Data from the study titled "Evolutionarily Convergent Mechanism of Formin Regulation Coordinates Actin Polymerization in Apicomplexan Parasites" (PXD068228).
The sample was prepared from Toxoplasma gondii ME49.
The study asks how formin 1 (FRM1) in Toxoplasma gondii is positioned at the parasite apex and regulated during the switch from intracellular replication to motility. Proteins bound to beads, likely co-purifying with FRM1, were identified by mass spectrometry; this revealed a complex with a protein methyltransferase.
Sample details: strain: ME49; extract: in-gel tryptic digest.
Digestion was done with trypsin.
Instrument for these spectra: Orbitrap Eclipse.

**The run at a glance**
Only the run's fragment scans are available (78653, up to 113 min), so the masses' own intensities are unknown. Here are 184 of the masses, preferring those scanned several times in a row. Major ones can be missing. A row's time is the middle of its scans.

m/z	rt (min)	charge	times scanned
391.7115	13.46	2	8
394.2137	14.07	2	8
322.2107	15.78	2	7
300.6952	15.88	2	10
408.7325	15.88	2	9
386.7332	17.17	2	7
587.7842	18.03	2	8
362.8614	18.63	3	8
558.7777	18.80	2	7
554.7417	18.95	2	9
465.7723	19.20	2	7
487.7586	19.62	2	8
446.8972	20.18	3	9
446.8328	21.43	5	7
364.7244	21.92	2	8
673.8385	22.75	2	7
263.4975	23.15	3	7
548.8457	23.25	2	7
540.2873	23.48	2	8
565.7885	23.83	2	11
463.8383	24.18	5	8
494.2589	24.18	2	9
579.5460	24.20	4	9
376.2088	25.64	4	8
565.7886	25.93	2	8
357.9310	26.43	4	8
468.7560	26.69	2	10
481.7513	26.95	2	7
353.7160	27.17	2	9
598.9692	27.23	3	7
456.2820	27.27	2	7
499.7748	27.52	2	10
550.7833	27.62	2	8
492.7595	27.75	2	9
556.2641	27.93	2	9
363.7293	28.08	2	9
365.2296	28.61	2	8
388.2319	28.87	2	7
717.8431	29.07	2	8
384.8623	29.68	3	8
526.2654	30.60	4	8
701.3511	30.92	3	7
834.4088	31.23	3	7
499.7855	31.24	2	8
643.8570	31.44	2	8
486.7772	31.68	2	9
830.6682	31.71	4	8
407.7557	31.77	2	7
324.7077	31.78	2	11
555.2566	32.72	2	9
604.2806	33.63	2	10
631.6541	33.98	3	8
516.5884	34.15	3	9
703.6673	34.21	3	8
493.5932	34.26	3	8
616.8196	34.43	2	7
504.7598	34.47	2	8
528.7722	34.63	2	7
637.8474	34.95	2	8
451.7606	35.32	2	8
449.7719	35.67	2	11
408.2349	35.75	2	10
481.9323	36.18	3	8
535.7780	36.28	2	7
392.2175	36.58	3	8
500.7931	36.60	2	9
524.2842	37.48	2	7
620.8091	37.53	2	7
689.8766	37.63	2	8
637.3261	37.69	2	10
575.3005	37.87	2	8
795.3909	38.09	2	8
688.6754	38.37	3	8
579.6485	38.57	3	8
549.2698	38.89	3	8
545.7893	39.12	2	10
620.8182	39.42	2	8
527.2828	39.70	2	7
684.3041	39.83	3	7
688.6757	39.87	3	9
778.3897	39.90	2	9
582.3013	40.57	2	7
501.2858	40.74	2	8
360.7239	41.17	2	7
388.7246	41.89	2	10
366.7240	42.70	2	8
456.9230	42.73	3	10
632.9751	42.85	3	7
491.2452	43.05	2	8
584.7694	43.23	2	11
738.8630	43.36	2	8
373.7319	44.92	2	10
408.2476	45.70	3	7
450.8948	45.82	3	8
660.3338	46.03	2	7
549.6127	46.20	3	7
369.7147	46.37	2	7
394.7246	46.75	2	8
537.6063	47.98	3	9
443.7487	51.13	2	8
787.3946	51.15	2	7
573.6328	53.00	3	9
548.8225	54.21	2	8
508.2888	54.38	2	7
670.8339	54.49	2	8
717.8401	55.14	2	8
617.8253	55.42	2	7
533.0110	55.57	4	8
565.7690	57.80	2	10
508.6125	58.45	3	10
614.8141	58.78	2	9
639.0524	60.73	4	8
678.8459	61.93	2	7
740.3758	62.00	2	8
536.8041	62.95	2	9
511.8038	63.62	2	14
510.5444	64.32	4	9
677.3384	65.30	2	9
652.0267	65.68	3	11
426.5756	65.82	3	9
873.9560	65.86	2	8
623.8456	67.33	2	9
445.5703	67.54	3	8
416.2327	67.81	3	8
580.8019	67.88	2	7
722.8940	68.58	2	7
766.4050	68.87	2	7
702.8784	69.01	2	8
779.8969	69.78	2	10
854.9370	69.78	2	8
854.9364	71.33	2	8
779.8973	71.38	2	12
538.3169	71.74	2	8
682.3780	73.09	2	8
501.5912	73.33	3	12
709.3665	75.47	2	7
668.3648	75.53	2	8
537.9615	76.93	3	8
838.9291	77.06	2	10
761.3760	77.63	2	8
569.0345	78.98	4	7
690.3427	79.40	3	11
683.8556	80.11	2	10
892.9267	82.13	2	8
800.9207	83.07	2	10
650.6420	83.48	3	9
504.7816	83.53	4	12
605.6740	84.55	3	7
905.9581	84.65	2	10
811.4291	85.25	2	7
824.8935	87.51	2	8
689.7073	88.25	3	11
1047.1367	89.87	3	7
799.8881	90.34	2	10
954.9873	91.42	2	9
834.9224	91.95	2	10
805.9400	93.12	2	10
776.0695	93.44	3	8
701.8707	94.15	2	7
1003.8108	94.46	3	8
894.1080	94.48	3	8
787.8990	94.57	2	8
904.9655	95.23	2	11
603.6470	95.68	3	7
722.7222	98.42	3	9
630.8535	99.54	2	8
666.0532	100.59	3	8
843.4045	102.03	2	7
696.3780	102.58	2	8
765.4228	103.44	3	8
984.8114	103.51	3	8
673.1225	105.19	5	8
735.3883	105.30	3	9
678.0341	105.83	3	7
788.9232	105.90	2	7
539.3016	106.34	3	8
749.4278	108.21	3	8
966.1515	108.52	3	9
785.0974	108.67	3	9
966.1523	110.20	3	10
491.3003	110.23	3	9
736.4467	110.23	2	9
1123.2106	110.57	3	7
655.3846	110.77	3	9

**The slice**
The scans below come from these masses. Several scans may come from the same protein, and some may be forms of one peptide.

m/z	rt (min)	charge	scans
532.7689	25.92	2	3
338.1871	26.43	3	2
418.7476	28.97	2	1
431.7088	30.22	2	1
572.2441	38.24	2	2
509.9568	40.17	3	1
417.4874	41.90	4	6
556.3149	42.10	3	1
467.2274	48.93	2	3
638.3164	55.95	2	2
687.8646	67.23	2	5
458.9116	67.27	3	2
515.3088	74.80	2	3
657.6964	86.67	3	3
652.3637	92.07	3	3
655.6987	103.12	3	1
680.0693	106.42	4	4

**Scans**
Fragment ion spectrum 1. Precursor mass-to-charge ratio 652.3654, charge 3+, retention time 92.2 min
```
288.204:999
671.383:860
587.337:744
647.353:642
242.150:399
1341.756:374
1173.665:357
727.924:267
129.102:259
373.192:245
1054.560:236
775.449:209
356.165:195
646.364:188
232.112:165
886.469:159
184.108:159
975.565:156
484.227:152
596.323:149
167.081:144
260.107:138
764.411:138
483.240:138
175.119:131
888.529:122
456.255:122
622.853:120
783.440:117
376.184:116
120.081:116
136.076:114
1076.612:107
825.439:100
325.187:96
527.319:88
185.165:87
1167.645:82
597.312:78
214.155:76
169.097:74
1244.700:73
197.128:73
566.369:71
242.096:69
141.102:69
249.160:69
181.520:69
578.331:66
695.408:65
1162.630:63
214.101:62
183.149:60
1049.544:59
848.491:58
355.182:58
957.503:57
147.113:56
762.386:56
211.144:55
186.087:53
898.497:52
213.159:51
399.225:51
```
Putative peptide: QMLQLPAPTSLKPFDLR - almost certain
Assignments:
```
288.204:999 "y2"
671.383:860 "y12(2+)"
587.337:744 "y10(2+)"
647.353:642 "y5"
242.150:399 "int. LQ"
1341.756:374 "y12"
1173.665:357 "y10"
727.924:267 "y13(2+)"
129.102:259 "?"
373.192:245 "b3"
1054.560:236 "?"
775.449:209 "y6"
356.165:195 "b3-17"
646.364:188 "p-18(3+)"
232.112:165 "a2"
886.469:159 "?"
184.108:159 "?"
975.565:156 "y8"
484.227:152 "b4-17"
596.323:149 "b5-18"
167.081:144 "?"
260.107:138 "b2"
764.411:138 "b7-18"
483.240:138 "b4-18"
175.119:131 "y1"
888.529:122 "y7"
456.255:122 "?"
622.853:120 "y11(2+)"
783.440:117 "y14-17(2+)"
376.184:116 "?"
120.081:116 "imm F"
136.076:114 "?"
1076.612:107 "y9"
825.439:100 "b15-18(2+)"
325.187:96 "?"
527.319:88 "int. PTSLK"
185.165:87 "?"
1167.645:82 "?"
597.312:78 "b5-17"
214.155:76 "int. LQ-28"
169.097:74 "int. PA"
1244.700:73 "y11"
197.128:73 "?"
566.369:71 "?"
242.096:69 "b2-18"
141.102:69 "int. PA-28"
249.160:69 "?"
181.520:69 "?"
578.331:66 "y10-18(2+)"
695.408:65 "?"
1162.630:63 "b11-18"
214.101:62 "?"
183.149:60 "int. LP-28"
1049.544:59 "b10-18"
848.491:58 "y15(2+)"
355.182:58 "b3-18"
957.503:57 "?"
147.113:56 "?"
762.386:56 "?"
211.144:55 "int. LP"
186.087:53 "?"
898.497:52 "?"
213.159:51 "?"
399.225:51 "int. PTSL"
```

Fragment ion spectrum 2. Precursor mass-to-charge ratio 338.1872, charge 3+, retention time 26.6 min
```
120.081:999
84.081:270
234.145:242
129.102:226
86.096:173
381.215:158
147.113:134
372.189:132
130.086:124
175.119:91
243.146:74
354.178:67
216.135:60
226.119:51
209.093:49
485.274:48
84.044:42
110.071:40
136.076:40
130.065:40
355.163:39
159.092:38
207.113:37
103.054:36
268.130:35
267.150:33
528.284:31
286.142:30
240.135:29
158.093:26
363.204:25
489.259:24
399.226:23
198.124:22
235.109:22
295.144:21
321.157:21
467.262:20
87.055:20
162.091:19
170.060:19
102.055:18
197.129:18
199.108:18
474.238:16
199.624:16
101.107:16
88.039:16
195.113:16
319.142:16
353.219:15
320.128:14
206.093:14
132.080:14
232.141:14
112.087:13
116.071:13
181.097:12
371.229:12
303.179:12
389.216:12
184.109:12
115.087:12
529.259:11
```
Putative peptide: NKEIFFSK - almost certain
Assignments:
```
120.081:999 "imm F"
84.081:270 "imm K-17"
234.145:242 "y2"
129.102:226 "y1-18"
86.096:173 "imm L/I"
381.215:158 "y3"
147.113:134 "y1"
372.189:132 "b3"
130.086:124 "y1-17"
175.119:91 "?"
243.146:74 "b2"
354.178:67 "b3-18"
216.135:60 "y2-18"
226.119:51 "b2-17"
209.093:49 "?"
485.274:48 "b4"
84.044:42 "imm E-18"
110.071:40 "?"
136.076:40 "?"
130.065:40 "?"
355.163:39 "b3-17"
159.092:38 "?"
207.113:37 "int. FS-28"
103.054:36 "?"
268.130:35 "?"
267.150:33 "int. FF-28"
528.284:31 "y4"
286.142:30 "?"
240.135:29 "?"
158.093:26 "?"
363.204:25 "y3-18"
489.259:24 "?"
399.226:23 "?"
198.124:22 "?"
235.109:22 "int. FS"
295.144:21 "int. FF"
321.157:21 "?"
467.262:20 "b4-18"
87.055:20 "a1"
162.091:19 "?"
170.060:19 "?"
102.055:18 "imm E"
197.129:18 "?"
199.108:18 "?"
474.238:16 "?"
199.624:16 "?"
101.107:16 "imm K"
88.039:16 "?"
195.113:16 "?"
319.142:16 "?"
353.219:15 "int. KEI-18"
320.128:14 "?"
206.093:14 "?"
132.080:14 "?"
232.141:14 "?"
112.087:13 "?"
116.071:13 "?"
181.097:12 "?"
371.229:12 "int. KEI"
303.179:12 "?"
389.216:12 "?"
184.109:12 "?"
115.087:12 "?"
529.259:11 "?"
```

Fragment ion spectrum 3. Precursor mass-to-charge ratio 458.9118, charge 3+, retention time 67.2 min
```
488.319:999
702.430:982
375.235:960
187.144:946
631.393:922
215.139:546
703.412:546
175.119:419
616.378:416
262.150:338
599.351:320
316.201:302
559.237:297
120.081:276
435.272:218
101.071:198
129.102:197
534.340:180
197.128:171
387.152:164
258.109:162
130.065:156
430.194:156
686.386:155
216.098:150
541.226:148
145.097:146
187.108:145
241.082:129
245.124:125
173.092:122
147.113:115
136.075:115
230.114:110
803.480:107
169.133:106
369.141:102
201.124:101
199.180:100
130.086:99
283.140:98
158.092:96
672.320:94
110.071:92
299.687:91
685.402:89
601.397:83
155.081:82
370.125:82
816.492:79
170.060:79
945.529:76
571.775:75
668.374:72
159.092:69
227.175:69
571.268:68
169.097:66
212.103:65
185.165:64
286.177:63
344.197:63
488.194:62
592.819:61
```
Putative peptide: ATQEEISQLLSR - almost certain
Assignments:
```
488.319:999 "y4"
702.430:982 "?"
375.235:960 "y3"
187.144:946 "?"
631.393:922 "?"
215.139:546 "?"
703.412:546 "y6"
175.119:419 "y1"
616.378:416 "y5"
262.150:338 "y2"
599.351:320 "y5-17"
316.201:302 "?"
559.237:297 "b5"
120.081:276 "?"
435.272:218 "?"
101.071:198 "imm Q"
129.102:197 "?"
534.340:180 "?"
197.128:171 "?"
387.152:164 "int. QEE"
258.109:162 "int. QE"
130.065:156 "?"
430.194:156 "b4"
686.386:155 "y6-17"
216.098:150 "int. SQ"
541.226:148 "b5-18"
145.097:146 "a2"
187.108:145 "?"
241.082:129 "?"
245.124:125 "y2-17"
173.092:122 "b2"
147.113:115 "?"
136.075:115 "?"
230.114:110 "int. TQ"
803.480:107 "?"
169.133:106 "?"
369.141:102 "int. QEE-18"
201.124:101 "int. IS"
199.180:100 "int. LL-28"
130.086:99 "?"
283.140:98 "b3-18"
158.092:96 "y1-17"
672.320:94 "b6"
110.071:92 "?"
299.687:91 "y5-18(2+)"
685.402:89 "y6-18"
601.397:83 "?"
155.081:82 "b2-18"
370.125:82 "?"
816.492:79 "y7"
170.060:79 "?"
945.529:76 "y8"
571.775:75 "?"
668.374:72 "?"
159.092:69 "?"
227.175:69 "int. LL"
571.268:68 "?"
169.097:66 "?"
212.103:65 "int. TQ-18"
185.165:64 "?"
286.177:63 "?"
344.197:63 "?"
488.194:62 "?"
592.819:61 "y10-18(2+)"
```

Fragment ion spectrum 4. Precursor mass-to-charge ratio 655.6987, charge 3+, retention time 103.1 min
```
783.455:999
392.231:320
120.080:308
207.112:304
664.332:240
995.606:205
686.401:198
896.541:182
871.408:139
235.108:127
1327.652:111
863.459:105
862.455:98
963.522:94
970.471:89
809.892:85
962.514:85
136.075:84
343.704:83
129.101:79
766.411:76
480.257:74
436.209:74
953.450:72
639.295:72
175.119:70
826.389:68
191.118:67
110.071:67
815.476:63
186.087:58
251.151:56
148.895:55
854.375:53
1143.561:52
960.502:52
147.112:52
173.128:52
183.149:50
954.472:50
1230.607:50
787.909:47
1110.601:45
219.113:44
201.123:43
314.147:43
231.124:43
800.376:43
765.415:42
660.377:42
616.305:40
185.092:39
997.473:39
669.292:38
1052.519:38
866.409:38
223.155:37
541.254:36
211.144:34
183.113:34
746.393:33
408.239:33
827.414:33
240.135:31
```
Putative peptide: GQQQMLNAVVLPPLAMVR - almost certain
Assignments:
```
783.455:999 "y7"
392.231:320 "y7(2+)"
120.080:308 "?"
207.112:304 "?"
664.332:240 "?"
995.606:205 "y9"
686.401:198 "y6"
896.541:182 "y8"
871.408:139 "b8"
235.108:127 "?"
1327.652:111 "?"
863.459:105 "?"
862.455:98 "?"
963.522:94 "?"
970.471:89 "b9"
809.892:85 "?"
962.514:85 "?"
136.075:84 "?"
343.704:83 "y6(2+)"
129.101:79 "?"
766.411:76 "?"
480.257:74 "?"
436.209:74 "?"
953.450:72 "b9-17"
639.295:72 "?"
175.119:70 "y1"
826.389:68 "?"
191.118:67 "?"
110.071:67 "?"
815.476:63 "?"
186.087:58 "b2"
251.151:56 "?"
148.895:55 "?"
854.375:53 "b8-17"
1143.561:52 "?"
960.502:52 "?"
147.112:52 "?"
173.128:52 "?"
183.149:50 "int. LP-28"
954.472:50 "?"
1230.607:50 "?"
787.909:47 "?"
1110.601:45 "?"
219.113:44 "?"
201.123:43 "?"
314.147:43 "b3"
231.124:43 "?"
800.376:43 "b7"
765.415:42 "?"
660.377:42 "?"
616.305:40 "?"
185.092:39 "?"
997.473:39 "?"
669.292:38 "?"
1052.519:38 "b10-17"
866.409:38 "?"
223.155:37 "?"
541.254:36 "?"
211.144:34 "int. LP"
183.113:34 "?"
746.393:33 "?"
408.239:33 "?"
827.414:33 "?"
240.135:31 "?"
```

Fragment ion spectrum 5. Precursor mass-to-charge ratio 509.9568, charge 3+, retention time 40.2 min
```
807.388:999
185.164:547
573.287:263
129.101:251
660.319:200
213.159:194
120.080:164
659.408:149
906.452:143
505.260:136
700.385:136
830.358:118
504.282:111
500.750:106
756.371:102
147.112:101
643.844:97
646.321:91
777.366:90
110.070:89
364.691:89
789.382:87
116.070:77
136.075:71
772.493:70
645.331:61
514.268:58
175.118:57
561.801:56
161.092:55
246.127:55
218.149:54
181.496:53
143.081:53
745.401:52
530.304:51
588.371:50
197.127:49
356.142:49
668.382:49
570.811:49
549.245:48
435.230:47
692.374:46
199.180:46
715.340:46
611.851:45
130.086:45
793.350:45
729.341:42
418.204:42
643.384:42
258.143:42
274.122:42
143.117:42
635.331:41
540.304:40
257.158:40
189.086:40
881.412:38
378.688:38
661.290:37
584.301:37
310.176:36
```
Putative peptide: KLTM[Oxidation]EHIASLLQK - almost certain
Assignments:
```
807.388:999 "?"
185.164:547 "?"
573.287:263 "?"
129.101:251 "y1-18"
660.319:200 "?"
213.159:194 "?"
120.080:164 "?"
659.408:149 "y6"
906.452:143 "?"
505.260:136 "b9-18(2+)"
700.385:136 "y12(2+)"
830.358:118 "?"
504.282:111 "p-17(3+)"
500.750:106 "?"
756.371:102 "b6"
147.112:101 "y1"
643.844:97 "y11(2+)"
646.321:91 "?"
777.366:90 "?"
110.070:89 "imm H"
364.691:89 "?"
789.382:87 "?"
116.070:77 "?"
136.075:71 "?"
772.493:70 "y7"
645.331:61 "?"
514.268:58 "b9(2+)"
175.118:57 "?"
561.801:56 "b10-18(2+)"
161.092:55 "?"
246.127:55 "?"
218.149:54 "?"
181.496:53 "?"
143.081:53 "?"
745.401:52 "?"
530.304:51 "?"
588.371:50 "y5"
197.127:49 "?"
356.142:49 "?"
668.382:49 "y12-64(2+)"
570.811:49 "b10(2+)"
549.245:48 "?"
435.230:47 "b7(2+)"
692.374:46 "b6-64"
199.180:46 "?"
715.340:46 "?"
611.851:45 "?"
130.086:45 "y1-17"
793.350:45 "?"
729.341:42 "?"
418.204:42 "?"
643.384:42 "?"
258.143:42 "y2-17"
274.122:42 "?"
143.117:42 "?"
635.331:41 "y11-17(2+)"
540.304:40 "?"
257.158:40 "y2-18"
189.086:40 "?"
881.412:38 "?"
378.688:38 "b6(2+)"
661.290:37 "?"
584.301:37 "?"
310.176:36 "?"
```

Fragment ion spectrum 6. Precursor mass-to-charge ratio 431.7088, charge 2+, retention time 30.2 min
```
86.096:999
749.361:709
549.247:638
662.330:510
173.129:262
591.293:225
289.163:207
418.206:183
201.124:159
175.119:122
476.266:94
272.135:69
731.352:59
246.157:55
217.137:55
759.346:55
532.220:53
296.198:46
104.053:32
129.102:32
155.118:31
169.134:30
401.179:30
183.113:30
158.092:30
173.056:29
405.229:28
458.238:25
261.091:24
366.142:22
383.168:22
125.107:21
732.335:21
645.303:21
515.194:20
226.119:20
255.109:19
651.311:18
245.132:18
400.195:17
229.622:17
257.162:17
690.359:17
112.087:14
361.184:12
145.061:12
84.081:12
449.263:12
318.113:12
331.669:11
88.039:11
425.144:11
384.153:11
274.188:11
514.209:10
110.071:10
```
Putative peptide: DGVDAMVR - highly likely
Assignments:
```
86.096:999 "?"
749.361:709 "?"
549.247:638 "?"
662.330:510 "?"
173.129:262 "?"
591.293:225 "y5"
289.163:207 "?"
418.206:183 "?"
201.124:159 "?"
175.119:122 "y1"
476.266:94 "y4"
272.135:69 "?"
731.352:59 "?"
246.157:55 "?"
217.137:55 "?"
759.346:55 "?"
532.220:53 "?"
296.198:46 "?"
104.053:32 "imm M"
129.102:32 "?"
155.118:31 "?"
169.134:30 "?"
401.179:30 "?"
183.113:30 "?"
158.092:30 "y1-17"
173.056:29 "b2"
405.229:28 "y3"
458.238:25 "?"
261.091:24 "?"
366.142:22 "?"
383.168:22 "?"
125.107:21 "?"
732.335:21 "?"
645.303:21 "?"
515.194:20 "?"
226.119:20 "?"
255.109:19 "?"
651.311:18 "?"
245.132:18 "?"
400.195:17 "?"
229.622:17 "?"
257.162:17 "y2-17"
690.359:17 "y6"
112.087:14 "imm R-17"
361.184:12 "?"
145.061:12 "a2"
84.081:12 "?"
449.263:12 "?"
318.113:12 "?"
331.669:11 "?"
88.039:11 "a1"
425.144:11 "?"
384.153:11 "?"
274.188:11 "y2"
514.209:10 "?"
110.071:10 "?"
```
Likely co-fragmented peptide: LSIMENR [z=2] - b2 at 201.12; y2 at 289.16; y3 at 418.21; y4 at 549.25; y5 at 662.33; y6 at 749.36

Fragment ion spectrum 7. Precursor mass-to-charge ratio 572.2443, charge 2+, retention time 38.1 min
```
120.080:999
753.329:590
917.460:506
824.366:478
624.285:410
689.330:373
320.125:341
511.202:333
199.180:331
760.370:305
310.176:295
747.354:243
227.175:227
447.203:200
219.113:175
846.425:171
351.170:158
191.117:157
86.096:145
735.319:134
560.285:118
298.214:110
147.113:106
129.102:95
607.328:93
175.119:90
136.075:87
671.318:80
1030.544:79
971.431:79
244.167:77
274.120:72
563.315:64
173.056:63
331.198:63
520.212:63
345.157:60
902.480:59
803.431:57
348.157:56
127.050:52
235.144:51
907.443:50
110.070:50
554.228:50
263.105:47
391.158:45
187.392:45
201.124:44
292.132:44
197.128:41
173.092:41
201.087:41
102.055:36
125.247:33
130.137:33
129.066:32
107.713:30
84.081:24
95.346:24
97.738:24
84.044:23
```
Putative peptide: GDFAELC[Carbamidomethyl]M[Oxidation]GK - almost certain
Assignments:
```
120.080:999 "imm F"
753.329:590 "y6"
917.460:506 "?"
824.366:478 "y7"
624.285:410 "y5"
689.330:373 "y6-64"
320.125:341 "b3"
511.202:333 "y4"
199.180:331 "?"
760.370:305 "y7-64"
310.176:295 "?"
747.354:243 "?"
227.175:227 "?"
447.203:200 "y4-64"
219.113:175 "int. FA"
846.425:171 "?"
351.170:158 "y3"
191.117:157 "int. FA-28"
86.096:145 "imm L/I"
735.319:134 "y6-18"
560.285:118 "y5-64"
298.214:110 "?"
147.113:106 "y1"
129.102:95 "y1-18"
607.328:93 "?"
175.119:90 "?"
136.075:87 "?"
671.318:80 "?"
1030.544:79 "?"
971.431:79 "y8"
244.167:77 "?"
274.120:72 "int. LC[Carbamidomethyl]"
563.315:64 "?"
173.056:63 "b2"
331.198:63 "?"
520.212:63 "?"
345.157:60 "?"
902.480:59 "?"
803.431:57 "?"
348.157:56 "int. FAE"
127.050:52 "?"
235.144:51 "?"
907.443:50 "?"
110.070:50 "?"
554.228:50 "?"
263.105:47 "int. DF"
391.158:45 "b4"
187.392:45 "?"
201.124:44 "?"
292.132:44 "a3"
197.128:41 "?"
173.092:41 "int. AE-28"
201.087:41 "int. AE"
102.055:36 "imm E"
125.247:33 "?"
130.137:33 "?"
129.066:32 "?"
107.713:30 "?"
84.081:24 "imm K-17"
95.346:24 "?"
97.738:24 "?"
84.044:23 "imm E-18"
```
Likely co-fragmented peptide: LLAVSEAESPK [z=2] - b2 at 227.18; y2 at 244.17; b3 at 298.21; y3 at 331.20; y7 at 747.35; y8 at 846.43; y9 at 917.46; y10 at 1030.54

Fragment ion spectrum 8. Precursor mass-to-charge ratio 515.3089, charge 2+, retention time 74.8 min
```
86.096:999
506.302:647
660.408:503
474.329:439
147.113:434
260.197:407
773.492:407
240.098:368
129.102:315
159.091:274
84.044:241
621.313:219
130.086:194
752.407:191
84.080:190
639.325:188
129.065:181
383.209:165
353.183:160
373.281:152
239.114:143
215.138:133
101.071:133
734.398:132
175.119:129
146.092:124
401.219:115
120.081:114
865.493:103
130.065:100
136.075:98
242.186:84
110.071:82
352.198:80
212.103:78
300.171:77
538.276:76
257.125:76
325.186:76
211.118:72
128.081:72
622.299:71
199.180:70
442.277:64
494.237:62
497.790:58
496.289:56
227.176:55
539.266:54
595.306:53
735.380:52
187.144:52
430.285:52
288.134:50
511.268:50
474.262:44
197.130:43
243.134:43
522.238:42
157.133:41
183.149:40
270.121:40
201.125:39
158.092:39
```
Putative peptide: QQLWTILK - almost certain
Assignments:
```
86.096:999 "imm L/I"
506.302:647 "p-18(2+)"
660.408:503 "y5"
474.329:439 "y4"
147.113:434 "y1"
260.197:407 "y2"
773.492:407 "y6"
240.098:368 "b2-17"
129.102:315 "y1-18"
159.091:274 "imm W"
84.044:241 "imm Q-17"
621.313:219 "?"
130.086:194 "y1-17"
752.407:191 "b6-18"
84.080:190 "imm K-17"
639.325:188 "b5-18"
129.065:181 "?"
383.209:165 "int. LWT-18"
353.183:160 "b3-17"
373.281:152 "y3"
239.114:143 "b2-18"
215.138:133 "int. TI"
101.071:133 "a1"
734.398:132 "?"
175.119:129 "?"
146.092:124 "?"
401.219:115 "int. LWT"
120.081:114 "?"
865.493:103 "b7-18"
130.065:100 "?"
136.075:98 "?"
242.186:84 "y2-18"
110.071:82 "?"
352.198:80 "b3-18"
212.103:78 "?"
300.171:77 "int. LW"
538.276:76 "b4-18"
257.125:76 "b2"
325.186:76 "?"
211.118:72 "?"
128.081:72 "?"
622.299:71 "?"
199.180:70 "int. IL-28"
442.277:64 "y7-18(2+)"
494.237:62 "?"
497.790:58 "?"
496.289:56 "?"
227.176:55 "int. IL"
539.266:54 "b4-17"
595.306:53 "?"
735.380:52 "?"
187.144:52 "int. TI-28"
430.285:52 "?"
288.134:50 "int. WT"
511.268:50 "?"
474.262:44 "?"
197.130:43 "int. TI-18"
243.134:43 "?"
522.238:42 "?"
157.133:41 "?"
183.149:40 "?"
270.121:40 "int. WT-18"
201.125:39 "?"
158.092:39 "?"
```

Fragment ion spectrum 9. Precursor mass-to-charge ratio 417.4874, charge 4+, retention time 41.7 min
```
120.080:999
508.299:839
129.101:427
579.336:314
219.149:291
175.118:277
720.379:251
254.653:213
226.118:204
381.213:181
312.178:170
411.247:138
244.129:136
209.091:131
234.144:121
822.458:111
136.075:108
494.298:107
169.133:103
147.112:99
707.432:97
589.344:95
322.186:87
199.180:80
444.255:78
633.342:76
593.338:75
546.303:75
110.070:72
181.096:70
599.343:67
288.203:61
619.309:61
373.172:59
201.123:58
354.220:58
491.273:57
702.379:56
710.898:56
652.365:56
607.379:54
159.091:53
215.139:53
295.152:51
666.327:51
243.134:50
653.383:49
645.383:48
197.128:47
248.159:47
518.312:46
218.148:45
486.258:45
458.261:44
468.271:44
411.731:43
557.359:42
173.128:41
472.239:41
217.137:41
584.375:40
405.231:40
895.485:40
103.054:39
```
Putative peptide: FVDKELLDKAPVHR - almost certain
Assignments:
```
120.080:999 "imm F"
508.299:839 "y4"
129.101:427 "?"
579.336:314 "y5"
219.149:291 "a2"
175.118:277 "y1"
720.379:251 "?"
254.653:213 "y4(2+)"
226.118:204 "?"
381.213:181 "?"
312.178:170 "y2"
411.247:138 "y3"
244.129:136 "int. DK"
209.091:131 "?"
234.144:121 "?"
822.458:111 "y7"
136.075:108 "?"
494.298:107 "?"
169.133:103 "int. PV-28"
147.112:99 "?"
707.432:97 "y6"
589.344:95 "y10(2+)"
322.186:87 "?"
199.180:80 "?"
444.255:78 "?"
633.342:76 "?"
593.338:75 "?"
546.303:75 "?"
110.070:72 "imm H"
181.096:70 "?"
599.343:67 "?"
288.203:61 "?"
619.309:61 "b5"
373.172:59 "int. DKE"
201.123:58 "?"
354.220:58 "y6(2+)"
491.273:57 "y4-17"
702.379:56 "y12-17(2+)"
710.898:56 "y12(2+)"
652.365:56 "?"
607.379:54 "?"
159.091:53 "?"
215.139:53 "int. EL-28"
295.152:51 "y2-17"
666.327:51 "?"
243.134:50 "int. EL"
653.383:49 "y11(2+)"
645.383:48 "?"
197.128:47 "int. PV"
248.159:47 "?"
518.312:46 "?"
218.148:45 "?"
486.258:45 "int. DKEL"
458.261:44 "?"
468.271:44 "y8(2+)"
411.731:43 "y7(2+)"
557.359:42 "?"
173.128:41 "?"
472.239:41 "b8-17(2+)"
217.137:41 "?"
584.375:40 "?"
405.231:40 "?"
895.485:40 "?"
103.054:39 "?"
```

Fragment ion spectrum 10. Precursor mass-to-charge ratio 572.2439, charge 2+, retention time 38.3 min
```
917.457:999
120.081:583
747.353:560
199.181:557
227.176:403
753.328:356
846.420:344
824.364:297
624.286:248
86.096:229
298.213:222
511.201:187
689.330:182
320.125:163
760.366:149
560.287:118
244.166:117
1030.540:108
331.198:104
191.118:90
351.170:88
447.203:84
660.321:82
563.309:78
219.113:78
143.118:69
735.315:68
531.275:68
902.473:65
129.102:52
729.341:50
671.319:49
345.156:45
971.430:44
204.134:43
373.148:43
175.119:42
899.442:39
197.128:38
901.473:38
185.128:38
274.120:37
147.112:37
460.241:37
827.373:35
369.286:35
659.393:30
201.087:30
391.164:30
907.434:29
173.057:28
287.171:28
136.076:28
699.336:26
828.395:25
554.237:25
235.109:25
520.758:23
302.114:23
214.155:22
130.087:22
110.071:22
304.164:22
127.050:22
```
The same precursor as scan 7 and at about the same time. Shared peaks include that scan's b4, y1, y3, y4, y5, y6, y7 and y8.
Putative peptide: GDFAELC[Carbamidomethyl]M[Oxidation]GK - almost certain
Assignments:
```
917.457:999 "?"
120.081:583 "imm F"
747.353:560 "?"
199.181:557 "?"
227.176:403 "?"
753.328:356 "y6"
846.420:344 "?"
824.364:297 "y7"
624.286:248 "y5"
86.096:229 "imm L/I"
298.213:222 "?"
511.201:187 "y4"
689.330:182 "y6-64"
320.125:163 "b3"
760.366:149 "y7-64"
560.287:118 "y5-64"
244.166:117 "?"
1030.540:108 "?"
331.198:104 "?"
191.118:90 "?"
351.170:88 "y3"
447.203:84 "y4-64"
660.321:82 "?"
563.309:78 "?"
219.113:78 "?"
143.118:69 "?"
735.315:68 "y6-18"
531.275:68 "?"
902.473:65 "?"
129.102:52 "y1-18"
729.341:50 "?"
671.319:49 "?"
345.156:45 "?"
971.430:44 "y8"
204.134:43 "y2"
373.148:43 "b4-18"
175.119:42 "?"
899.442:39 "?"
197.128:38 "?"
901.473:38 "?"
185.128:38 "?"
274.120:37 "?"
147.112:37 "y1"
460.241:37 "?"
827.373:35 "?"
369.286:35 "?"
659.393:30 "?"
201.087:30 "?"
391.164:30 "b4"
907.434:29 "y8-64"
173.057:28 "b2"
287.171:28 "y3-64"
136.076:28 "?"
699.336:26 "?"
828.395:25 "?"
554.237:25 "?"
235.109:25 "?"
520.758:23 "?"
302.114:23 "b3-18"
214.155:22 "?"
130.087:22 "y1-17"
110.071:22 "?"
304.164:22 "?"
127.050:22 "?"
```
Likely co-fragmented peptide: LLAVSEAESPK [z=2] - b2 at 227.18; y2 at 244.17; b3 at 298.21; y3 at 331.20; y4 at 460.24; y5 at 531.28; y6 at 660.32; y7 at 747.35; y8 at 846.42; y9 at 917.46; y10 at 1030.54

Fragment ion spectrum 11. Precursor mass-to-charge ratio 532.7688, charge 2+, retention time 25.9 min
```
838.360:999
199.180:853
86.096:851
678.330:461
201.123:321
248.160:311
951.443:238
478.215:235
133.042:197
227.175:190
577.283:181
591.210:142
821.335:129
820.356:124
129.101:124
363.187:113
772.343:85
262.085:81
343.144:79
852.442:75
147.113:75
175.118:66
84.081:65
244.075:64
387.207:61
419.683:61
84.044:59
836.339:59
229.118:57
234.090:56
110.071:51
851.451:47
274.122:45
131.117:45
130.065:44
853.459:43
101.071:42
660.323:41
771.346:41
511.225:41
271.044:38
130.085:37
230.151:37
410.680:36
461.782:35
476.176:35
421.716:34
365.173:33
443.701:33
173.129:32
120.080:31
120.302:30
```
Putative peptide: LLC[Carbamidomethyl]TVDDTK - almost certain
Assignments:
```
838.360:999 "y7"
199.180:853 "a2"
86.096:851 "imm L/I"
678.330:461 "y6"
201.123:321 "int. TV"
248.160:311 "y2"
951.443:238 "y8"
478.215:235 "y4"
133.042:197 "imm C(cam)"
227.175:190 "b2"
577.283:181 "y5"
591.210:142 "?"
821.335:129 "y7-17"
820.356:124 "y7-18"
129.101:124 "y1-18"
363.187:113 "y3"
772.343:85 "?"
262.085:81 "int. C[Carbamidomethyl]T"
343.144:79 "?"
852.442:75 "?"
147.113:75 "y1"
175.118:66 "?"
84.081:65 "imm K-17"
244.075:64 "int. C[Carbamidomethyl]T-18"
387.207:61 "b3"
419.683:61 "y7(2+)"
84.044:59 "?"
836.339:59 "?"
229.118:57 "?"
234.090:56 "int. C[Carbamidomethyl]T-28"
110.071:51 "?"
851.451:47 "?"
274.122:45 "int. LC[Carbamidomethyl]"
131.117:45 "?"
130.065:44 "?"
853.459:43 "?"
101.071:42 "?"
660.323:41 "y6-18"
771.346:41 "?"
511.225:41 "?"
271.044:38 "?"
130.085:37 "y1-17"
230.151:37 "y2-18"
410.680:36 "y7-18(2+)"
461.782:35 "?"
476.176:35 "?"
421.716:34 "?"
365.173:33 "?"
443.701:33 "?"
173.129:32 "int. TV-28"
120.080:31 "?"
120.302:30 "?"
```

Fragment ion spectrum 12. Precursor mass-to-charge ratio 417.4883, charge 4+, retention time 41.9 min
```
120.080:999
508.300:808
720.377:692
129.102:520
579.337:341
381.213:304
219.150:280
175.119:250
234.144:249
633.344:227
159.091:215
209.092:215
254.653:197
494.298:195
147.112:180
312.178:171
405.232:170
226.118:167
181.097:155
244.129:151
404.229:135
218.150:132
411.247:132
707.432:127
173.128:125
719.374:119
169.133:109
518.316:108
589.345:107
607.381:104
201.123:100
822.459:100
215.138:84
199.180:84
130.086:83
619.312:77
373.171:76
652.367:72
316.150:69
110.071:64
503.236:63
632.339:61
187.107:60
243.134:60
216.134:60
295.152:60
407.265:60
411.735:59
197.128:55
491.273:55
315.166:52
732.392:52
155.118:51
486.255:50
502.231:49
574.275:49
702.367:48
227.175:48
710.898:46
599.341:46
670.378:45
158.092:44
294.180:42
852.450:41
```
Same precursor as scan 9 and at about the same time. Shared peaks include scan 9's y4, y4(2+), y5, y6, y7, y7(2+), y10(2+) and y12(2+).
Putative peptide: FVDKELLDKAPVHR - almost certain
Assignments:
```
120.080:999 "imm F"
508.300:808 "y4"
720.377:692 "?"
129.102:520 "?"
579.337:341 "y5"
381.213:304 "?"
219.150:280 "a2"
175.119:250 "y1"
234.144:249 "?"
633.344:227 "?"
159.091:215 "?"
209.092:215 "?"
254.653:197 "y4(2+)"
494.298:195 "?"
147.112:180 "?"
312.178:171 "y2"
405.232:170 "?"
226.118:167 "?"
181.097:155 "?"
244.129:151 "int. DK"
404.229:135 "?"
218.150:132 "?"
411.247:132 "y3"
707.432:127 "y6"
173.128:125 "?"
719.374:119 "?"
169.133:109 "int. PV-28"
518.316:108 "?"
589.345:107 "y10(2+)"
607.381:104 "?"
201.123:100 "?"
822.459:100 "y7"
215.138:84 "int. EL-28"
199.180:84 "int. LL-28"
130.086:83 "?"
619.312:77 "b5"
373.171:76 "int. DKE"
652.367:72 "?"
316.150:69 "?"
110.071:64 "imm H"
503.236:63 "?"
632.339:61 "?"
187.107:60 "?"
243.134:60 "int. EL"
216.134:60 "int. DK-28"
295.152:60 "y2-17"
407.265:60 "?"
411.735:59 "y7(2+)"
197.128:55 "int. PV"
491.273:55 "y4-17"
315.166:52 "int. DKA"
732.392:52 "b6"
155.118:51 "?"
486.255:50 "int. DKEL"
502.231:49 "?"
574.275:49 "?"
702.367:48 "?"
227.175:48 "int. LL"
710.898:46 "y12(2+)"
599.341:46 "?"
670.378:45 "?"
158.092:44 "y1-17"
294.180:42 "?"
852.450:41 "?"
```

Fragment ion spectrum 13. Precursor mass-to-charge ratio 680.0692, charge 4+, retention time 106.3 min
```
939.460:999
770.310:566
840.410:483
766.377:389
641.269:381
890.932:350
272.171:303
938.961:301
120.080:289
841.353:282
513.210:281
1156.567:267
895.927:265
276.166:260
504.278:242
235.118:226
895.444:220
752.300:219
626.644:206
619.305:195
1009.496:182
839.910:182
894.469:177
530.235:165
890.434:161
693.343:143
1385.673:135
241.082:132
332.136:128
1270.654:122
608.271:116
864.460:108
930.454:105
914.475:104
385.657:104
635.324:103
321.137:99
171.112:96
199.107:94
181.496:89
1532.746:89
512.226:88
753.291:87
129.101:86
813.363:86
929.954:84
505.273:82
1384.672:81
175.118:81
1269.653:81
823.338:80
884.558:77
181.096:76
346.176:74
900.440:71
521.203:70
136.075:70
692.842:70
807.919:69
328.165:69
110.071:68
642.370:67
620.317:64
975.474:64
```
Putative peptide: HPDYQEAPTFFDLFDKFDVETR - almost certain
Assignments:
```
939.460:999 "?"
770.310:566 "b6"
840.410:483 "?"
766.377:389 "y6"
641.269:381 "b5"
890.932:350 "?"
272.171:303 "?"
938.961:301 "y15(2+)"
120.080:289 "imm F"
841.353:282 "b7"
513.210:281 "b4"
1156.567:267 "y9"
895.927:265 "?"
276.166:260 "y2"
504.278:242 "y4"
235.118:226 "b2"
895.444:220 "?"
752.300:219 "b6-18"
626.644:206 "?"
619.305:195 "y5"
1009.496:182 "y8"
839.910:182 "y13(2+)"
894.469:177 "y7"
530.235:165 "?"
890.434:161 "y14(2+)"
693.343:143 "?"
1385.673:135 "y11 M+1"
241.082:132 "?"
332.136:128 "b3-18"
1270.654:122 "y10 M+1"
608.271:116 "int. PTFFD"
864.460:108 "?"
930.454:105 "y15-17(2+)"
914.475:104 "?"
385.657:104 "b6(2+)"
635.324:103 "y10(2+)"
321.137:99 "b5(2+)"
171.112:96 "int. PT-28"
199.107:94 "int. PT"
181.496:89 "?"
1532.746:89 "?"
512.226:88 "?"
753.291:87 "b6-17"
129.101:86 "?"
813.363:86 "?"
929.954:84 "y15-18(2+)"
505.273:82 "?"
1384.672:81 "y11"
175.118:81 "y1"
1269.653:81 "y10"
823.338:80 "b7-18"
884.558:77 "?"
181.096:76 "int. PT-18"
346.176:74 "int. PTF"
900.440:71 "?"
521.203:70 "?"
136.075:70 "imm Y"
692.842:70 "y11(2+)"
807.919:69 "?"
328.165:69 "int. PTF-18"
110.071:68 "imm H"
642.370:67 "?"
620.317:64 "?"
975.474:64 "?"
```

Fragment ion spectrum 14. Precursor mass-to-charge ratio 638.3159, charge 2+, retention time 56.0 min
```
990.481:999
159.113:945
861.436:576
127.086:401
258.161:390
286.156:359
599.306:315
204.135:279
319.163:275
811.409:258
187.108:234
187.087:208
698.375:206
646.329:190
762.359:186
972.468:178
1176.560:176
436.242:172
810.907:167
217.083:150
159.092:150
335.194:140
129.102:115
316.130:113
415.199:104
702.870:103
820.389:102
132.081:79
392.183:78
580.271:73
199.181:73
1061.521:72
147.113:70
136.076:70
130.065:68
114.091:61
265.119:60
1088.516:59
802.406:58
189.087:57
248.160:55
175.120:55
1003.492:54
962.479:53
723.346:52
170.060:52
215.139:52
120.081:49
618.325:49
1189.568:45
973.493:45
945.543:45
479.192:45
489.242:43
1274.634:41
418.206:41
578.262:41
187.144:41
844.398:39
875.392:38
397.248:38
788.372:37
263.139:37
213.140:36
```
Putative peptide: VWEYVYTSTK - almost certain
Assignments:
```
990.481:999 "y8"
159.113:945 "?"
861.436:576 "y7"
127.086:401 "?"
258.161:390 "a2"
286.156:359 "b2"
599.306:315 "y5"
204.135:279 "?"
319.163:275 "?"
811.409:258 "?"
187.108:234 "?"
187.087:208 "?"
698.375:206 "y6"
646.329:190 "?"
762.359:186 "?"
972.468:178 "y8-18"
1176.560:176 "y9"
436.242:172 "y4"
810.907:167 "?"
217.083:150 "?"
159.092:150 "imm W"
335.194:140 "y3"
129.102:115 "y1-18"
316.130:113 "int. WE"
415.199:104 "b3"
702.870:103 "?"
820.389:102 "?"
132.081:79 "?"
392.183:78 "int. EYV"
580.271:73 "y9-17(2+)"
199.181:73 "?"
1061.521:72 "?"
147.113:70 "y1"
136.076:70 "imm Y"
130.065:68 "?"
114.091:61 "?"
265.119:60 "int. YT"
1088.516:59 "?"
802.406:58 "?"
189.087:57 "int. TS"
248.160:55 "y2"
175.120:55 "?"
1003.492:54 "?"
962.479:53 "?"
723.346:52 "?"
170.060:52 "?"
215.139:52 "?"
120.081:49 "?"
618.325:49 "?"
1189.568:45 "?"
973.493:45 "?"
945.543:45 "?"
479.192:45 "int. WEY"
489.242:43 "?"
1274.634:41 "?"
418.206:41 "?"
578.262:41 "b4"
187.144:41 "?"
844.398:39 "?"
875.392:38 "?"
397.248:38 "?"
788.372:37 "?"
263.139:37 "int. YV"
213.140:36 "?"
```

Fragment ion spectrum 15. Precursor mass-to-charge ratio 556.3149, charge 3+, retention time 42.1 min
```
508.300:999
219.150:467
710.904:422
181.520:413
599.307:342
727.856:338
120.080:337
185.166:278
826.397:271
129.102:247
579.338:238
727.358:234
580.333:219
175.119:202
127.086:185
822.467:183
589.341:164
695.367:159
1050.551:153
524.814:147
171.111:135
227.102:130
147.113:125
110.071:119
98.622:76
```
Same neutral mass as scan 12, at another charge and at about the same time. The peaks in common include scan 12's y1, y4, y5, y7, y10(2+) and y12(2+).
Putative peptide: FVDKELLDKAPVHR - almost certain
Assignments:
```
508.300:999 "y4"
219.150:467 "a2"
710.904:422 "y12(2+)"
181.520:413 "?"
599.307:342 "?"
727.856:338 "?"
120.080:337 "imm F"
185.166:278 "?"
826.397:271 "?"
129.102:247 "?"
579.338:238 "y5"
727.358:234 "?"
580.333:219 "b10(2+)"
175.119:202 "y1"
127.086:185 "?"
822.467:183 "y7"
589.341:164 "y10(2+)"
695.367:159 "?"
1050.551:153 "?"
524.814:147 "y9(2+)"
171.111:135 "?"
227.102:130 "?"
147.113:125 "?"
110.071:119 "imm H"
98.622:76 "?"
```

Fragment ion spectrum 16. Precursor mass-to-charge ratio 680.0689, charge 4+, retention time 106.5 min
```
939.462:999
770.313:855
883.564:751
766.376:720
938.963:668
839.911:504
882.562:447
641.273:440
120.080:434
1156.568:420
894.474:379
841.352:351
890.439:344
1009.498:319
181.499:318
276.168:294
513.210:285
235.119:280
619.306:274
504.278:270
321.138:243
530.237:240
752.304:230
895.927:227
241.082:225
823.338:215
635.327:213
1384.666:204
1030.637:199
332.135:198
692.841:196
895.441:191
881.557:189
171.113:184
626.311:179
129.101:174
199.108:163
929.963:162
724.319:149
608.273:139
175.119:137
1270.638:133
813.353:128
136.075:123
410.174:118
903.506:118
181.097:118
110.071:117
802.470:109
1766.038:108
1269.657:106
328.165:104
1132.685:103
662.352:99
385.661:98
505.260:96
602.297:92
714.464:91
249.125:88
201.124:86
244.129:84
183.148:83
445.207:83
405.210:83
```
Same precursor as scan 13 and at about the same time. The peaks in common include scan 13's y9, y10, y10(2+), y11, y11(2+), y13(2+), y14(2+) and y15(2+).
Putative peptide: HPDYQEAPTFFDLFDKFDVETR - almost certain
Assignments:
```
939.462:999 "y15(2+) M+1"
770.313:855 "b6"
883.564:751 "?"
766.376:720 "y6"
938.963:668 "y15(2+)"
839.911:504 "y13(2+)"
882.562:447 "?"
641.273:440 "b5"
120.080:434 "imm F"
1156.568:420 "y9"
894.474:379 "y7"
841.352:351 "b7"
890.439:344 "y14(2+)"
1009.498:319 "y8"
181.499:318 "?"
276.168:294 "y2"
513.210:285 "b4"
235.119:280 "b2"
619.306:274 "y5"
504.278:270 "y4"
321.138:243 "b5(2+)"
530.237:240 "?"
752.304:230 "b6-18"
895.927:227 "?"
241.082:225 "?"
823.338:215 "b7-18"
635.327:213 "y10(2+)"
1384.666:204 "y11"
1030.637:199 "?"
332.135:198 "b3-18"
692.841:196 "y11(2+)"
895.441:191 "?"
881.557:189 "?"
171.113:184 "int. PT-28"
626.311:179 "y15(3+)"
129.101:174 "?"
199.108:163 "int. PT"
929.963:162 "y15-18(2+)"
724.319:149 "?"
608.273:139 "int. PTFFD"
175.119:137 "y1"
1270.638:133 "?"
813.353:128 "a7"
136.075:123 "imm Y"
410.174:118 "int. FFD"
903.506:118 "?"
181.097:118 "int. PT-18"
110.071:117 "imm H"
802.470:109 "?"
1766.038:108 "?"
1269.657:106 "y10"
328.165:104 "?"
1132.685:103 "?"
662.352:99 "?"
385.661:98 "b6(2+)"
505.260:96 "?"
602.297:92 "?"
714.464:91 "?"
249.125:88 "int. TF"
201.124:86 "?"
244.129:84 "y4-17(2+)"
183.148:83 "?"
445.207:83 "?"
405.210:83 "y3"
```

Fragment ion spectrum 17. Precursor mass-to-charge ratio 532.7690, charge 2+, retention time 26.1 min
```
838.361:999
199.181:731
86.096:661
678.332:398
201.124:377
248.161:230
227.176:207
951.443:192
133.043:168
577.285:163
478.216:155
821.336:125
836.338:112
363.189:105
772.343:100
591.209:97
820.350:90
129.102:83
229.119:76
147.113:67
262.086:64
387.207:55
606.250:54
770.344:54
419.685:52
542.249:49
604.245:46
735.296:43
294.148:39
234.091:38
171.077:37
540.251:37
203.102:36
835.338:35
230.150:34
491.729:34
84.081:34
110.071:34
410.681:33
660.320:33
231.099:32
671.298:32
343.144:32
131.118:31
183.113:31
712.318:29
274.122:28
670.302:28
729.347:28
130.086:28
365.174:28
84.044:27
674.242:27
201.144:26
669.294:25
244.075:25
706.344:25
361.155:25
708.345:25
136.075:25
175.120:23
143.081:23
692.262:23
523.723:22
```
The same precursor as scan 11 and at about the same time. The peaks in common include that scan's y2, y3, y4, y5, y6, y7, y7(2+) and y8.
Putative peptide: LLC[Carbamidomethyl]TVDDTK - almost certain
Assignments:
```
838.361:999 "y7"
199.181:731 "a2"
86.096:661 "imm L/I"
678.332:398 "y6"
201.124:377 "int. TV"
248.161:230 "y2"
227.176:207 "b2"
951.443:192 "y8"
133.043:168 "imm C(cam)"
577.285:163 "y5"
478.216:155 "y4"
821.336:125 "y7-17"
836.338:112 "?"
363.189:105 "y3"
772.343:100 "?"
591.209:97 "?"
820.350:90 "y7-18"
129.102:83 "y1-18"
229.119:76 "?"
147.113:67 "y1"
262.086:64 "int. C[Carbamidomethyl]T"
387.207:55 "b3"
606.250:54 "?"
770.344:54 "?"
419.685:52 "y7(2+)"
542.249:49 "?"
604.245:46 "?"
735.296:43 "?"
294.148:39 "?"
234.091:38 "int. C[Carbamidomethyl]T-28"
171.077:37 "?"
540.251:37 "?"
203.102:36 "?"
835.338:35 "?"
230.150:34 "y2-18"
491.729:34 "?"
84.081:34 "imm K-17"
110.071:34 "?"
410.681:33 "y7-18(2+)"
660.320:33 "y6-18"
231.099:32 "y4-17(2+)"
671.298:32 "?"
343.144:32 "int. C[Carbamidomethyl]TV-18"
131.118:31 "?"
183.113:31 "int. TV-18"
712.318:29 "?"
274.122:28 "int. LC[Carbamidomethyl]"
670.302:28 "?"
729.347:28 "?"
130.086:28 "y1-17"
365.174:28 "?"
84.044:27 "?"
674.242:27 "?"
201.144:26 "?"
669.294:25 "?"
244.075:25 "int. C[Carbamidomethyl]T-18"
706.344:25 "?"
361.155:25 "int. C[Carbamidomethyl]TV"
708.345:25 "?"
136.075:25 "?"
175.120:23 "?"
143.081:23 "?"
692.262:23 "?"
523.723:22 "?"
```

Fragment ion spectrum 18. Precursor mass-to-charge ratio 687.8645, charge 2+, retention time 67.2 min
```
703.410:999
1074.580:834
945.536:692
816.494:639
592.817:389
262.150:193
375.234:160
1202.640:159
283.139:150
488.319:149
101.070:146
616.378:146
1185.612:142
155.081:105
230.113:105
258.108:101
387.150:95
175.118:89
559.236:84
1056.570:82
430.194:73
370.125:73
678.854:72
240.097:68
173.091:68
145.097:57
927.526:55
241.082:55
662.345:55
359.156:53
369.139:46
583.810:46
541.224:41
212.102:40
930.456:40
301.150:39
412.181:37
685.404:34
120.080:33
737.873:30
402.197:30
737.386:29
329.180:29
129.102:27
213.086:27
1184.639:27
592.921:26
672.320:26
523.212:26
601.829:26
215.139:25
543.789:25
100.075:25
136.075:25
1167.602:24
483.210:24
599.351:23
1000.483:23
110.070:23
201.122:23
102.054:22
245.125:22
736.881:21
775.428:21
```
Same neutral mass as scan 3, in a different charge state and at about the same time. The peaks in common include that scan's y1, y2, y3, y4, y5, y6, y7 and y8.
Putative peptide: ATQEEISQLLSR - almost certain
Assignments:
```
703.410:999 "y6"
1074.580:834 "y9"
945.536:692 "y8"
816.494:639 "y7"
592.817:389 "y10-18(2+)"
262.150:193 "y2"
375.234:160 "y3"
1202.640:159 "y10"
283.139:150 "b3-18"
488.319:149 "y4"
101.070:146 "imm Q"
616.378:146 "y5"
1185.612:142 "y10-17"
155.081:105 "b2-18"
230.113:105 "int. TQ"
258.108:101 "int. QE"
387.150:95 "int. QEE"
175.118:89 "y1"
559.236:84 "b5"
1056.570:82 "y9-18"
430.194:73 "b4"
370.125:73 "?"
678.854:72 "p-18(2+)"
240.097:68 "int. QE-18"
173.091:68 "b2"
145.097:57 "a2"
927.526:55 "y8-18"
241.082:55 "?"
662.345:55 "?"
359.156:53 "int. TQE"
369.139:46 "int. QEE-18"
583.810:46 "?"
541.224:41 "b5-18"
212.102:40 "int. TQ-18"
930.456:40 "?"
301.150:39 "b3"
412.181:37 "b4-18"
685.404:34 "y6-18"
120.080:33 "?"
737.873:30 "?"
402.197:30 "a4"
737.386:29 "?"
329.180:29 "int. ISQ"
129.102:27 "?"
213.086:27 "?"
1184.639:27 "y10-18"
592.921:26 "?"
672.320:26 "b6"
523.212:26 "?"
601.829:26 "y10(2+)"
215.139:25 "?"
543.789:25 "?"
100.075:25 "?"
136.075:25 "?"
1167.602:24 "?"
483.210:24 "?"
599.351:23 "y5-17"
1000.483:23 "b9"
110.070:23 "?"
201.122:23 "int. IS"
102.054:22 "imm E"
245.125:22 "y2-17"
736.881:21 "?"
775.428:21 "?"
```

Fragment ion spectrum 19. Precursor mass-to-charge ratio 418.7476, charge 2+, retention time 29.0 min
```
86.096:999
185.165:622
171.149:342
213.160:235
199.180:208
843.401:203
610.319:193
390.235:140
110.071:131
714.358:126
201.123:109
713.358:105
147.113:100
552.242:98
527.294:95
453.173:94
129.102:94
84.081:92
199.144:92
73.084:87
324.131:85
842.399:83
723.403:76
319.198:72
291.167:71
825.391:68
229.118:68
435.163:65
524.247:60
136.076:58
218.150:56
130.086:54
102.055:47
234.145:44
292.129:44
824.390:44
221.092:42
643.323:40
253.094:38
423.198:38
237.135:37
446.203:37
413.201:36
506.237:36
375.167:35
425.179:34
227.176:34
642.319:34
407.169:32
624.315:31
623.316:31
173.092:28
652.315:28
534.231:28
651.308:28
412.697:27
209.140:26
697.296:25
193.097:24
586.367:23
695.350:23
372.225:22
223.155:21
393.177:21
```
Putative peptide: LLGYATAK - almost certain
Assignments:
```
86.096:999 "imm L/I"
185.165:622 "?"
171.149:342 "?"
213.160:235 "?"
199.180:208 "a2"
843.401:203 "?"
610.319:193 "y6"
390.235:140 "y4"
110.071:131 "?"
714.358:126 "?"
201.123:109 "y2-17"
713.358:105 "?"
147.113:100 "y1"
552.242:98 "?"
527.294:95 "?"
453.173:94 "?"
129.102:94 "y1-18"
84.081:92 "imm K-17"
199.144:92 "?"
73.084:87 "?"
324.131:85 "?"
842.399:83 "?"
723.403:76 "y7"
319.198:72 "y3"
291.167:71 "?"
825.391:68 "?"
229.118:68 "?"
435.163:65 "?"
524.247:60 "?"
136.076:58 "imm Y"
218.150:56 "y2"
130.086:54 "y1-17"
102.055:47 "?"
234.145:44 "?"
292.129:44 "int. GYA"
824.390:44 "?"
221.092:42 "?"
643.323:40 "?"
253.094:38 "?"
423.198:38 "?"
237.135:37 "?"
446.203:37 "?"
413.201:36 "?"
506.237:36 "?"
375.167:35 "?"
425.179:34 "?"
227.176:34 "b2"
642.319:34 "?"
407.169:32 "?"
624.315:31 "?"
623.316:31 "?"
173.092:28 "?"
652.315:28 "?"
534.231:28 "?"
651.308:28 "?"
412.697:27 "?"
209.140:26 "?"
697.296:25 "?"
193.097:24 "?"
586.367:23 "?"
695.350:23 "?"
372.225:22 "y4-18"
223.155:21 "?"
393.177:21 "int. GYAT"
```
Likely co-fragmented peptide: VLVVEADHVGSK [z=3] - b2 at 213.16; y2 at 234.15; y3 at 291.17; y5 at 527.29; y6 at 642.32; y7 at 713.36; y8 at 842.40

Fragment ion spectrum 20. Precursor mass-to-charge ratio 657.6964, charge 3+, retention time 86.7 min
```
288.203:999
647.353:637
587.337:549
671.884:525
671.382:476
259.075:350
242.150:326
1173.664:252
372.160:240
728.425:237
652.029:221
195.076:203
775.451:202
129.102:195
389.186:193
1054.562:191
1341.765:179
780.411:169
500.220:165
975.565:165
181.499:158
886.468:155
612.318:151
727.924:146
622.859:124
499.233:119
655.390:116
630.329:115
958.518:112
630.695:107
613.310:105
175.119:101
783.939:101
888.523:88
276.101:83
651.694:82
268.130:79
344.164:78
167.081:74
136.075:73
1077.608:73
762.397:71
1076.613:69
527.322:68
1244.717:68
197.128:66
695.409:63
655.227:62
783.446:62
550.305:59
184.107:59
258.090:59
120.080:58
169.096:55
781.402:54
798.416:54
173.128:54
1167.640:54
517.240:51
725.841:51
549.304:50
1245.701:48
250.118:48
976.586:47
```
Relative to scan 1, this peptide measures about 15.99 Da heavier. The peaks in common include scan 1's y9, y10, y10(2+), y11, y11(2+), y12, y12(2+) and y13(2+). Moved by the same mass: that scan's b2 to 276.10, b3 to 389.19.
Putative peptide: QM[Oxidation]LQLPAPTSLKPFDLR - almost certain
Assignments:
```
288.203:999 "y2"
647.353:637 "y5"
587.337:549 "y10(2+)"
671.884:525 "y12(2+) M+1"
671.382:476 "y12(2+)"
259.075:350 "b2-17"
242.150:326 "int. LQ"
1173.664:252 "y10"
372.160:240 "b3-17"
728.425:237 "y13(2+) M+1"
652.029:221 "p-17(3+)"
195.076:203 "?"
775.451:202 "y6"
129.102:195 "?"
389.186:193 "b3"
1054.562:191 "?"
1341.765:179 "y12"
780.411:169 "b7-18"
500.220:165 "b4-17"
975.565:165 "y8"
181.499:158 "?"
886.468:155 "?"
612.318:151 "b5-18"
727.924:146 "y13(2+)"
622.859:124 "y11(2+)"
499.233:119 "b4-18"
655.390:116 "?"
630.329:115 "b5"
958.518:112 "?"
630.695:107 "?"
613.310:105 "b5-17"
175.119:101 "y1"
783.939:101 "?"
888.523:88 "y7"
276.101:83 "b2"
651.694:82 "p-18(3+)"
268.130:79 "?"
344.164:78 "?"
167.081:74 "?"
136.075:73 "?"
1077.608:73 "y9 M+1"
762.397:71 "?"
1076.613:69 "y9"
527.322:68 "int. PTSLK"
1244.717:68 "y11"
197.128:66 "?"
695.409:63 "?"
655.227:62 "?"
783.446:62 "y14-17(2+)"
550.305:59 "y4"
184.107:59 "?"
258.090:59 "b2-18"
120.080:58 "imm F"
169.096:55 "int. PA"
781.402:54 "b7-17"
798.416:54 "b7"
173.128:54 "?"
1167.640:54 "?"
517.240:51 "b4"
725.841:51 "?"
549.304:50 "?"
1245.701:48 "?"
250.118:48 "?"
976.586:47 "?"
```

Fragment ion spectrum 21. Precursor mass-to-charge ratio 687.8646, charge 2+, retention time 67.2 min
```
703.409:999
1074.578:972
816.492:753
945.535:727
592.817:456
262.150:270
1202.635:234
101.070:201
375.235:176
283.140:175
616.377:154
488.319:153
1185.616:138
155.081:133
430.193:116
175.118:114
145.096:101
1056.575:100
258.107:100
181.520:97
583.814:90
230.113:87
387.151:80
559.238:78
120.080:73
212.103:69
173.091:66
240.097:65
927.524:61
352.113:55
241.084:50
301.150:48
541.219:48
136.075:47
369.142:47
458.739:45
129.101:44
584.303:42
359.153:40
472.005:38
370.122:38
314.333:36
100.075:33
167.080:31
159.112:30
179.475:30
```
Same precursor as scan 18 and at about the same time. The peaks in common include that scan's y3, y4, y5, y6, y7, y8, y9 and y10.
Putative peptide: ATQEEISQLLSR - almost certain
Assignments:
```
703.409:999 "y6"
1074.578:972 "y9"
816.492:753 "y7"
945.535:727 "y8"
592.817:456 "y10-18(2+)"
262.150:270 "y2"
1202.635:234 "y10"
101.070:201 "imm Q"
375.235:176 "y3"
283.140:175 "b3-18"
616.377:154 "y5"
488.319:153 "y4"
1185.616:138 "y10-17"
155.081:133 "b2-18"
430.193:116 "b4"
175.118:114 "y1"
145.096:101 "a2"
1056.575:100 "y9-18"
258.107:100 "int. QE"
181.520:97 "?"
583.814:90 "?"
230.113:87 "int. TQ"
387.151:80 "int. QEE"
559.238:78 "b5"
120.080:73 "?"
212.103:69 "int. TQ-18"
173.091:66 "b2"
240.097:65 "int. QE-18"
927.524:61 "y8-18"
352.113:55 "?"
241.084:50 "?"
301.150:48 "b3"
541.219:48 "b5-18"
136.075:47 "?"
369.142:47 "int. QEE-18"
458.739:45 "?"
129.101:44 "?"
584.303:42 "?"
359.153:40 "?"
472.005:38 "?"
370.122:38 "?"
314.333:36 "?"
100.075:33 "?"
167.080:31 "?"
159.112:30 "?"
179.475:30 "?"
```

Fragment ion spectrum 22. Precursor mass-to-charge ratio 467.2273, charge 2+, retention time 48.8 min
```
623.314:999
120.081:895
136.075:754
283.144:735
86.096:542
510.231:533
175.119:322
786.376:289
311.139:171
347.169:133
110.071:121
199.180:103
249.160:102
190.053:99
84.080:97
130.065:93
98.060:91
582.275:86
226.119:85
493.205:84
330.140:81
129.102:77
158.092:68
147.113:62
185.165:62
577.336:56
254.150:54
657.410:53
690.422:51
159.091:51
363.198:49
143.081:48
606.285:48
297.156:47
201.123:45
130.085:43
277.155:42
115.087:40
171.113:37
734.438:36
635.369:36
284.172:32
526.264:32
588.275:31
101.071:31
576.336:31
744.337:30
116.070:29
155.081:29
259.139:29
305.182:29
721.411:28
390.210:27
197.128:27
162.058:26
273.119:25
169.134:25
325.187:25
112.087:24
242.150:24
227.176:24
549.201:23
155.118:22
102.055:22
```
Putative peptide: FYLYGDR - almost certain
Assignments:
```
623.314:999 "y5"
120.081:895 "imm F"
136.075:754 "imm Y"
283.144:735 "a2"
86.096:542 "imm L/I"
510.231:533 "y4"
175.119:322 "y1"
786.376:289 "y6"
311.139:171 "b2"
347.169:133 "y3"
110.071:121 "?"
199.180:103 "?"
249.160:102 "int. YL-28"
190.053:99 "?"
84.080:97 "?"
130.065:93 "?"
98.060:91 "?"
582.275:86 "?"
226.119:85 "?"
493.205:84 "y4-17"
330.140:81 "y3-17"
129.102:77 "?"
158.092:68 "y1-17"
147.113:62 "?"
185.165:62 "?"
577.336:56 "?"
254.150:54 "?"
657.410:53 "?"
690.422:51 "?"
159.091:51 "?"
363.198:49 "?"
143.081:48 "?"
606.285:48 "y5-17"
297.156:47 "?"
201.123:45 "?"
130.085:43 "?"
277.155:42 "int. YL"
115.087:40 "?"
171.113:37 "?"
734.438:36 "?"
635.369:36 "?"
284.172:32 "?"
526.264:32 "?"
588.275:31 "?"
101.071:31 "?"
576.336:31 "?"
744.337:30 "?"
116.070:29 "?"
155.081:29 "?"
259.139:29 "?"
305.182:29 "?"
721.411:28 "?"
390.210:27 "?"
197.128:27 "?"
162.058:26 "?"
273.119:25 "y2-17"
169.134:25 "?"
325.187:25 "?"
112.087:24 "imm R-17"
242.150:24 "?"
227.176:24 "?"
549.201:23 "?"
155.118:22 "?"
102.055:22 "?"
```

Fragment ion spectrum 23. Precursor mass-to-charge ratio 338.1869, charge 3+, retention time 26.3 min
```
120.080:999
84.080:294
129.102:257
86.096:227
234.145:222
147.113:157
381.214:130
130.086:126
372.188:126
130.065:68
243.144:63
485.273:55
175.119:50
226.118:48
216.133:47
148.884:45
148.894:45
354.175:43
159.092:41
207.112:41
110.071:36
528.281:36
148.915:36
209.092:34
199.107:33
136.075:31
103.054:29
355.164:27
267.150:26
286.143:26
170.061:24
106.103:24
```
The same precursor as scan 2 and at about the same time. Shared peaks include that scan's b2, b3, b4, y1, y2, y3 and y4.
Putative peptide: NKEIFFSK - almost certain
Assignments:
```
120.080:999 "imm F"
84.080:294 "imm K-17"
129.102:257 "y1-18"
86.096:227 "imm L/I"
234.145:222 "y2"
147.113:157 "y1"
381.214:130 "y3"
130.086:126 "y1-17"
372.188:126 "b3"
130.065:68 "?"
243.144:63 "b2"
485.273:55 "b4"
175.119:50 "?"
226.118:48 "b2-17"
216.133:47 "y2-18"
148.884:45 "?"
148.894:45 "?"
354.175:43 "b3-18"
159.092:41 "?"
207.112:41 "?"
110.071:36 "?"
528.281:36 "y4"
148.915:36 "?"
209.092:34 "?"
199.107:33 "?"
136.075:31 "?"
103.054:29 "?"
355.164:27 "b3-17"
267.150:26 "?"
286.143:26 "?"
170.061:24 "?"
106.103:24 "?"
```

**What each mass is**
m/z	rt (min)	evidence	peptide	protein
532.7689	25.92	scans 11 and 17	LLC[Carbamidomethyl]TVDDTK	Uncharacterized protein (S8ER74)
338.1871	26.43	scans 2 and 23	NKEIFFSK	Uncharacterized protein (S8ER74)
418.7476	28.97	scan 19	LLGYATAK	Uncharacterized protein (S8ER74)
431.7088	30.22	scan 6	DGVDAMVR	Uncharacterized protein (S8ER74)
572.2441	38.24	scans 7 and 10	GDFAELC[Carbamidomethyl]M[Oxidation]GK	Uncharacterized protein (S8ER74)
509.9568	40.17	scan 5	KLTM[Oxidation]EHIASLLQK	Uncharacterized protein (S8ER74)
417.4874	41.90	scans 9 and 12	FVDKELLDKAPVHR	Uncharacterized protein (S8ER74)
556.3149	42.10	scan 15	FVDKELLDKAPVHR	Uncharacterized protein (S8ER74)
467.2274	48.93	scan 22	FYLYGDR	Uncharacterized protein (S8ER74)
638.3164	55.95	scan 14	VWEYVYTSTK	Uncharacterized protein (S8ER74)
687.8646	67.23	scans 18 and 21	ATQEEISQLLSR	Uncharacterized protein (S8ER74)
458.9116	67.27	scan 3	ATQEEISQLLSR	Uncharacterized protein (S8ER74)
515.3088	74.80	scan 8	QQLWTILK	Uncharacterized protein (S8ER74)
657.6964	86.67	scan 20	QM[Oxidation]LQLPAPTSLKPFDLR	Uncharacterized protein (S8ER74)
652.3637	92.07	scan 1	QMLQLPAPTSLKPFDLR	Uncharacterized protein (S8ER74)
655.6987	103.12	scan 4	GQQQMLNAVVLPPLAMVR	Uncharacterized protein (S8ER74)
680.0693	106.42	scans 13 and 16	HPDYQEAPTFFDLFDKFDVETR	Uncharacterized protein (S8ER74)

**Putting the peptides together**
- Scans 1, 2, 3, 4, 5, 6, 7, 8, 9, 10, 11, 12, 13, 14, 15, 16, 17, 18, 19, 20, 21, 22 and 23: 14 peptides of Uncharacterized protein (TGME49_314480, S8ER74). These scans cover residues 308-325, 334-360, 365-374, 378-444, 477-492, 521-529 and 576-592 of its 830 residues.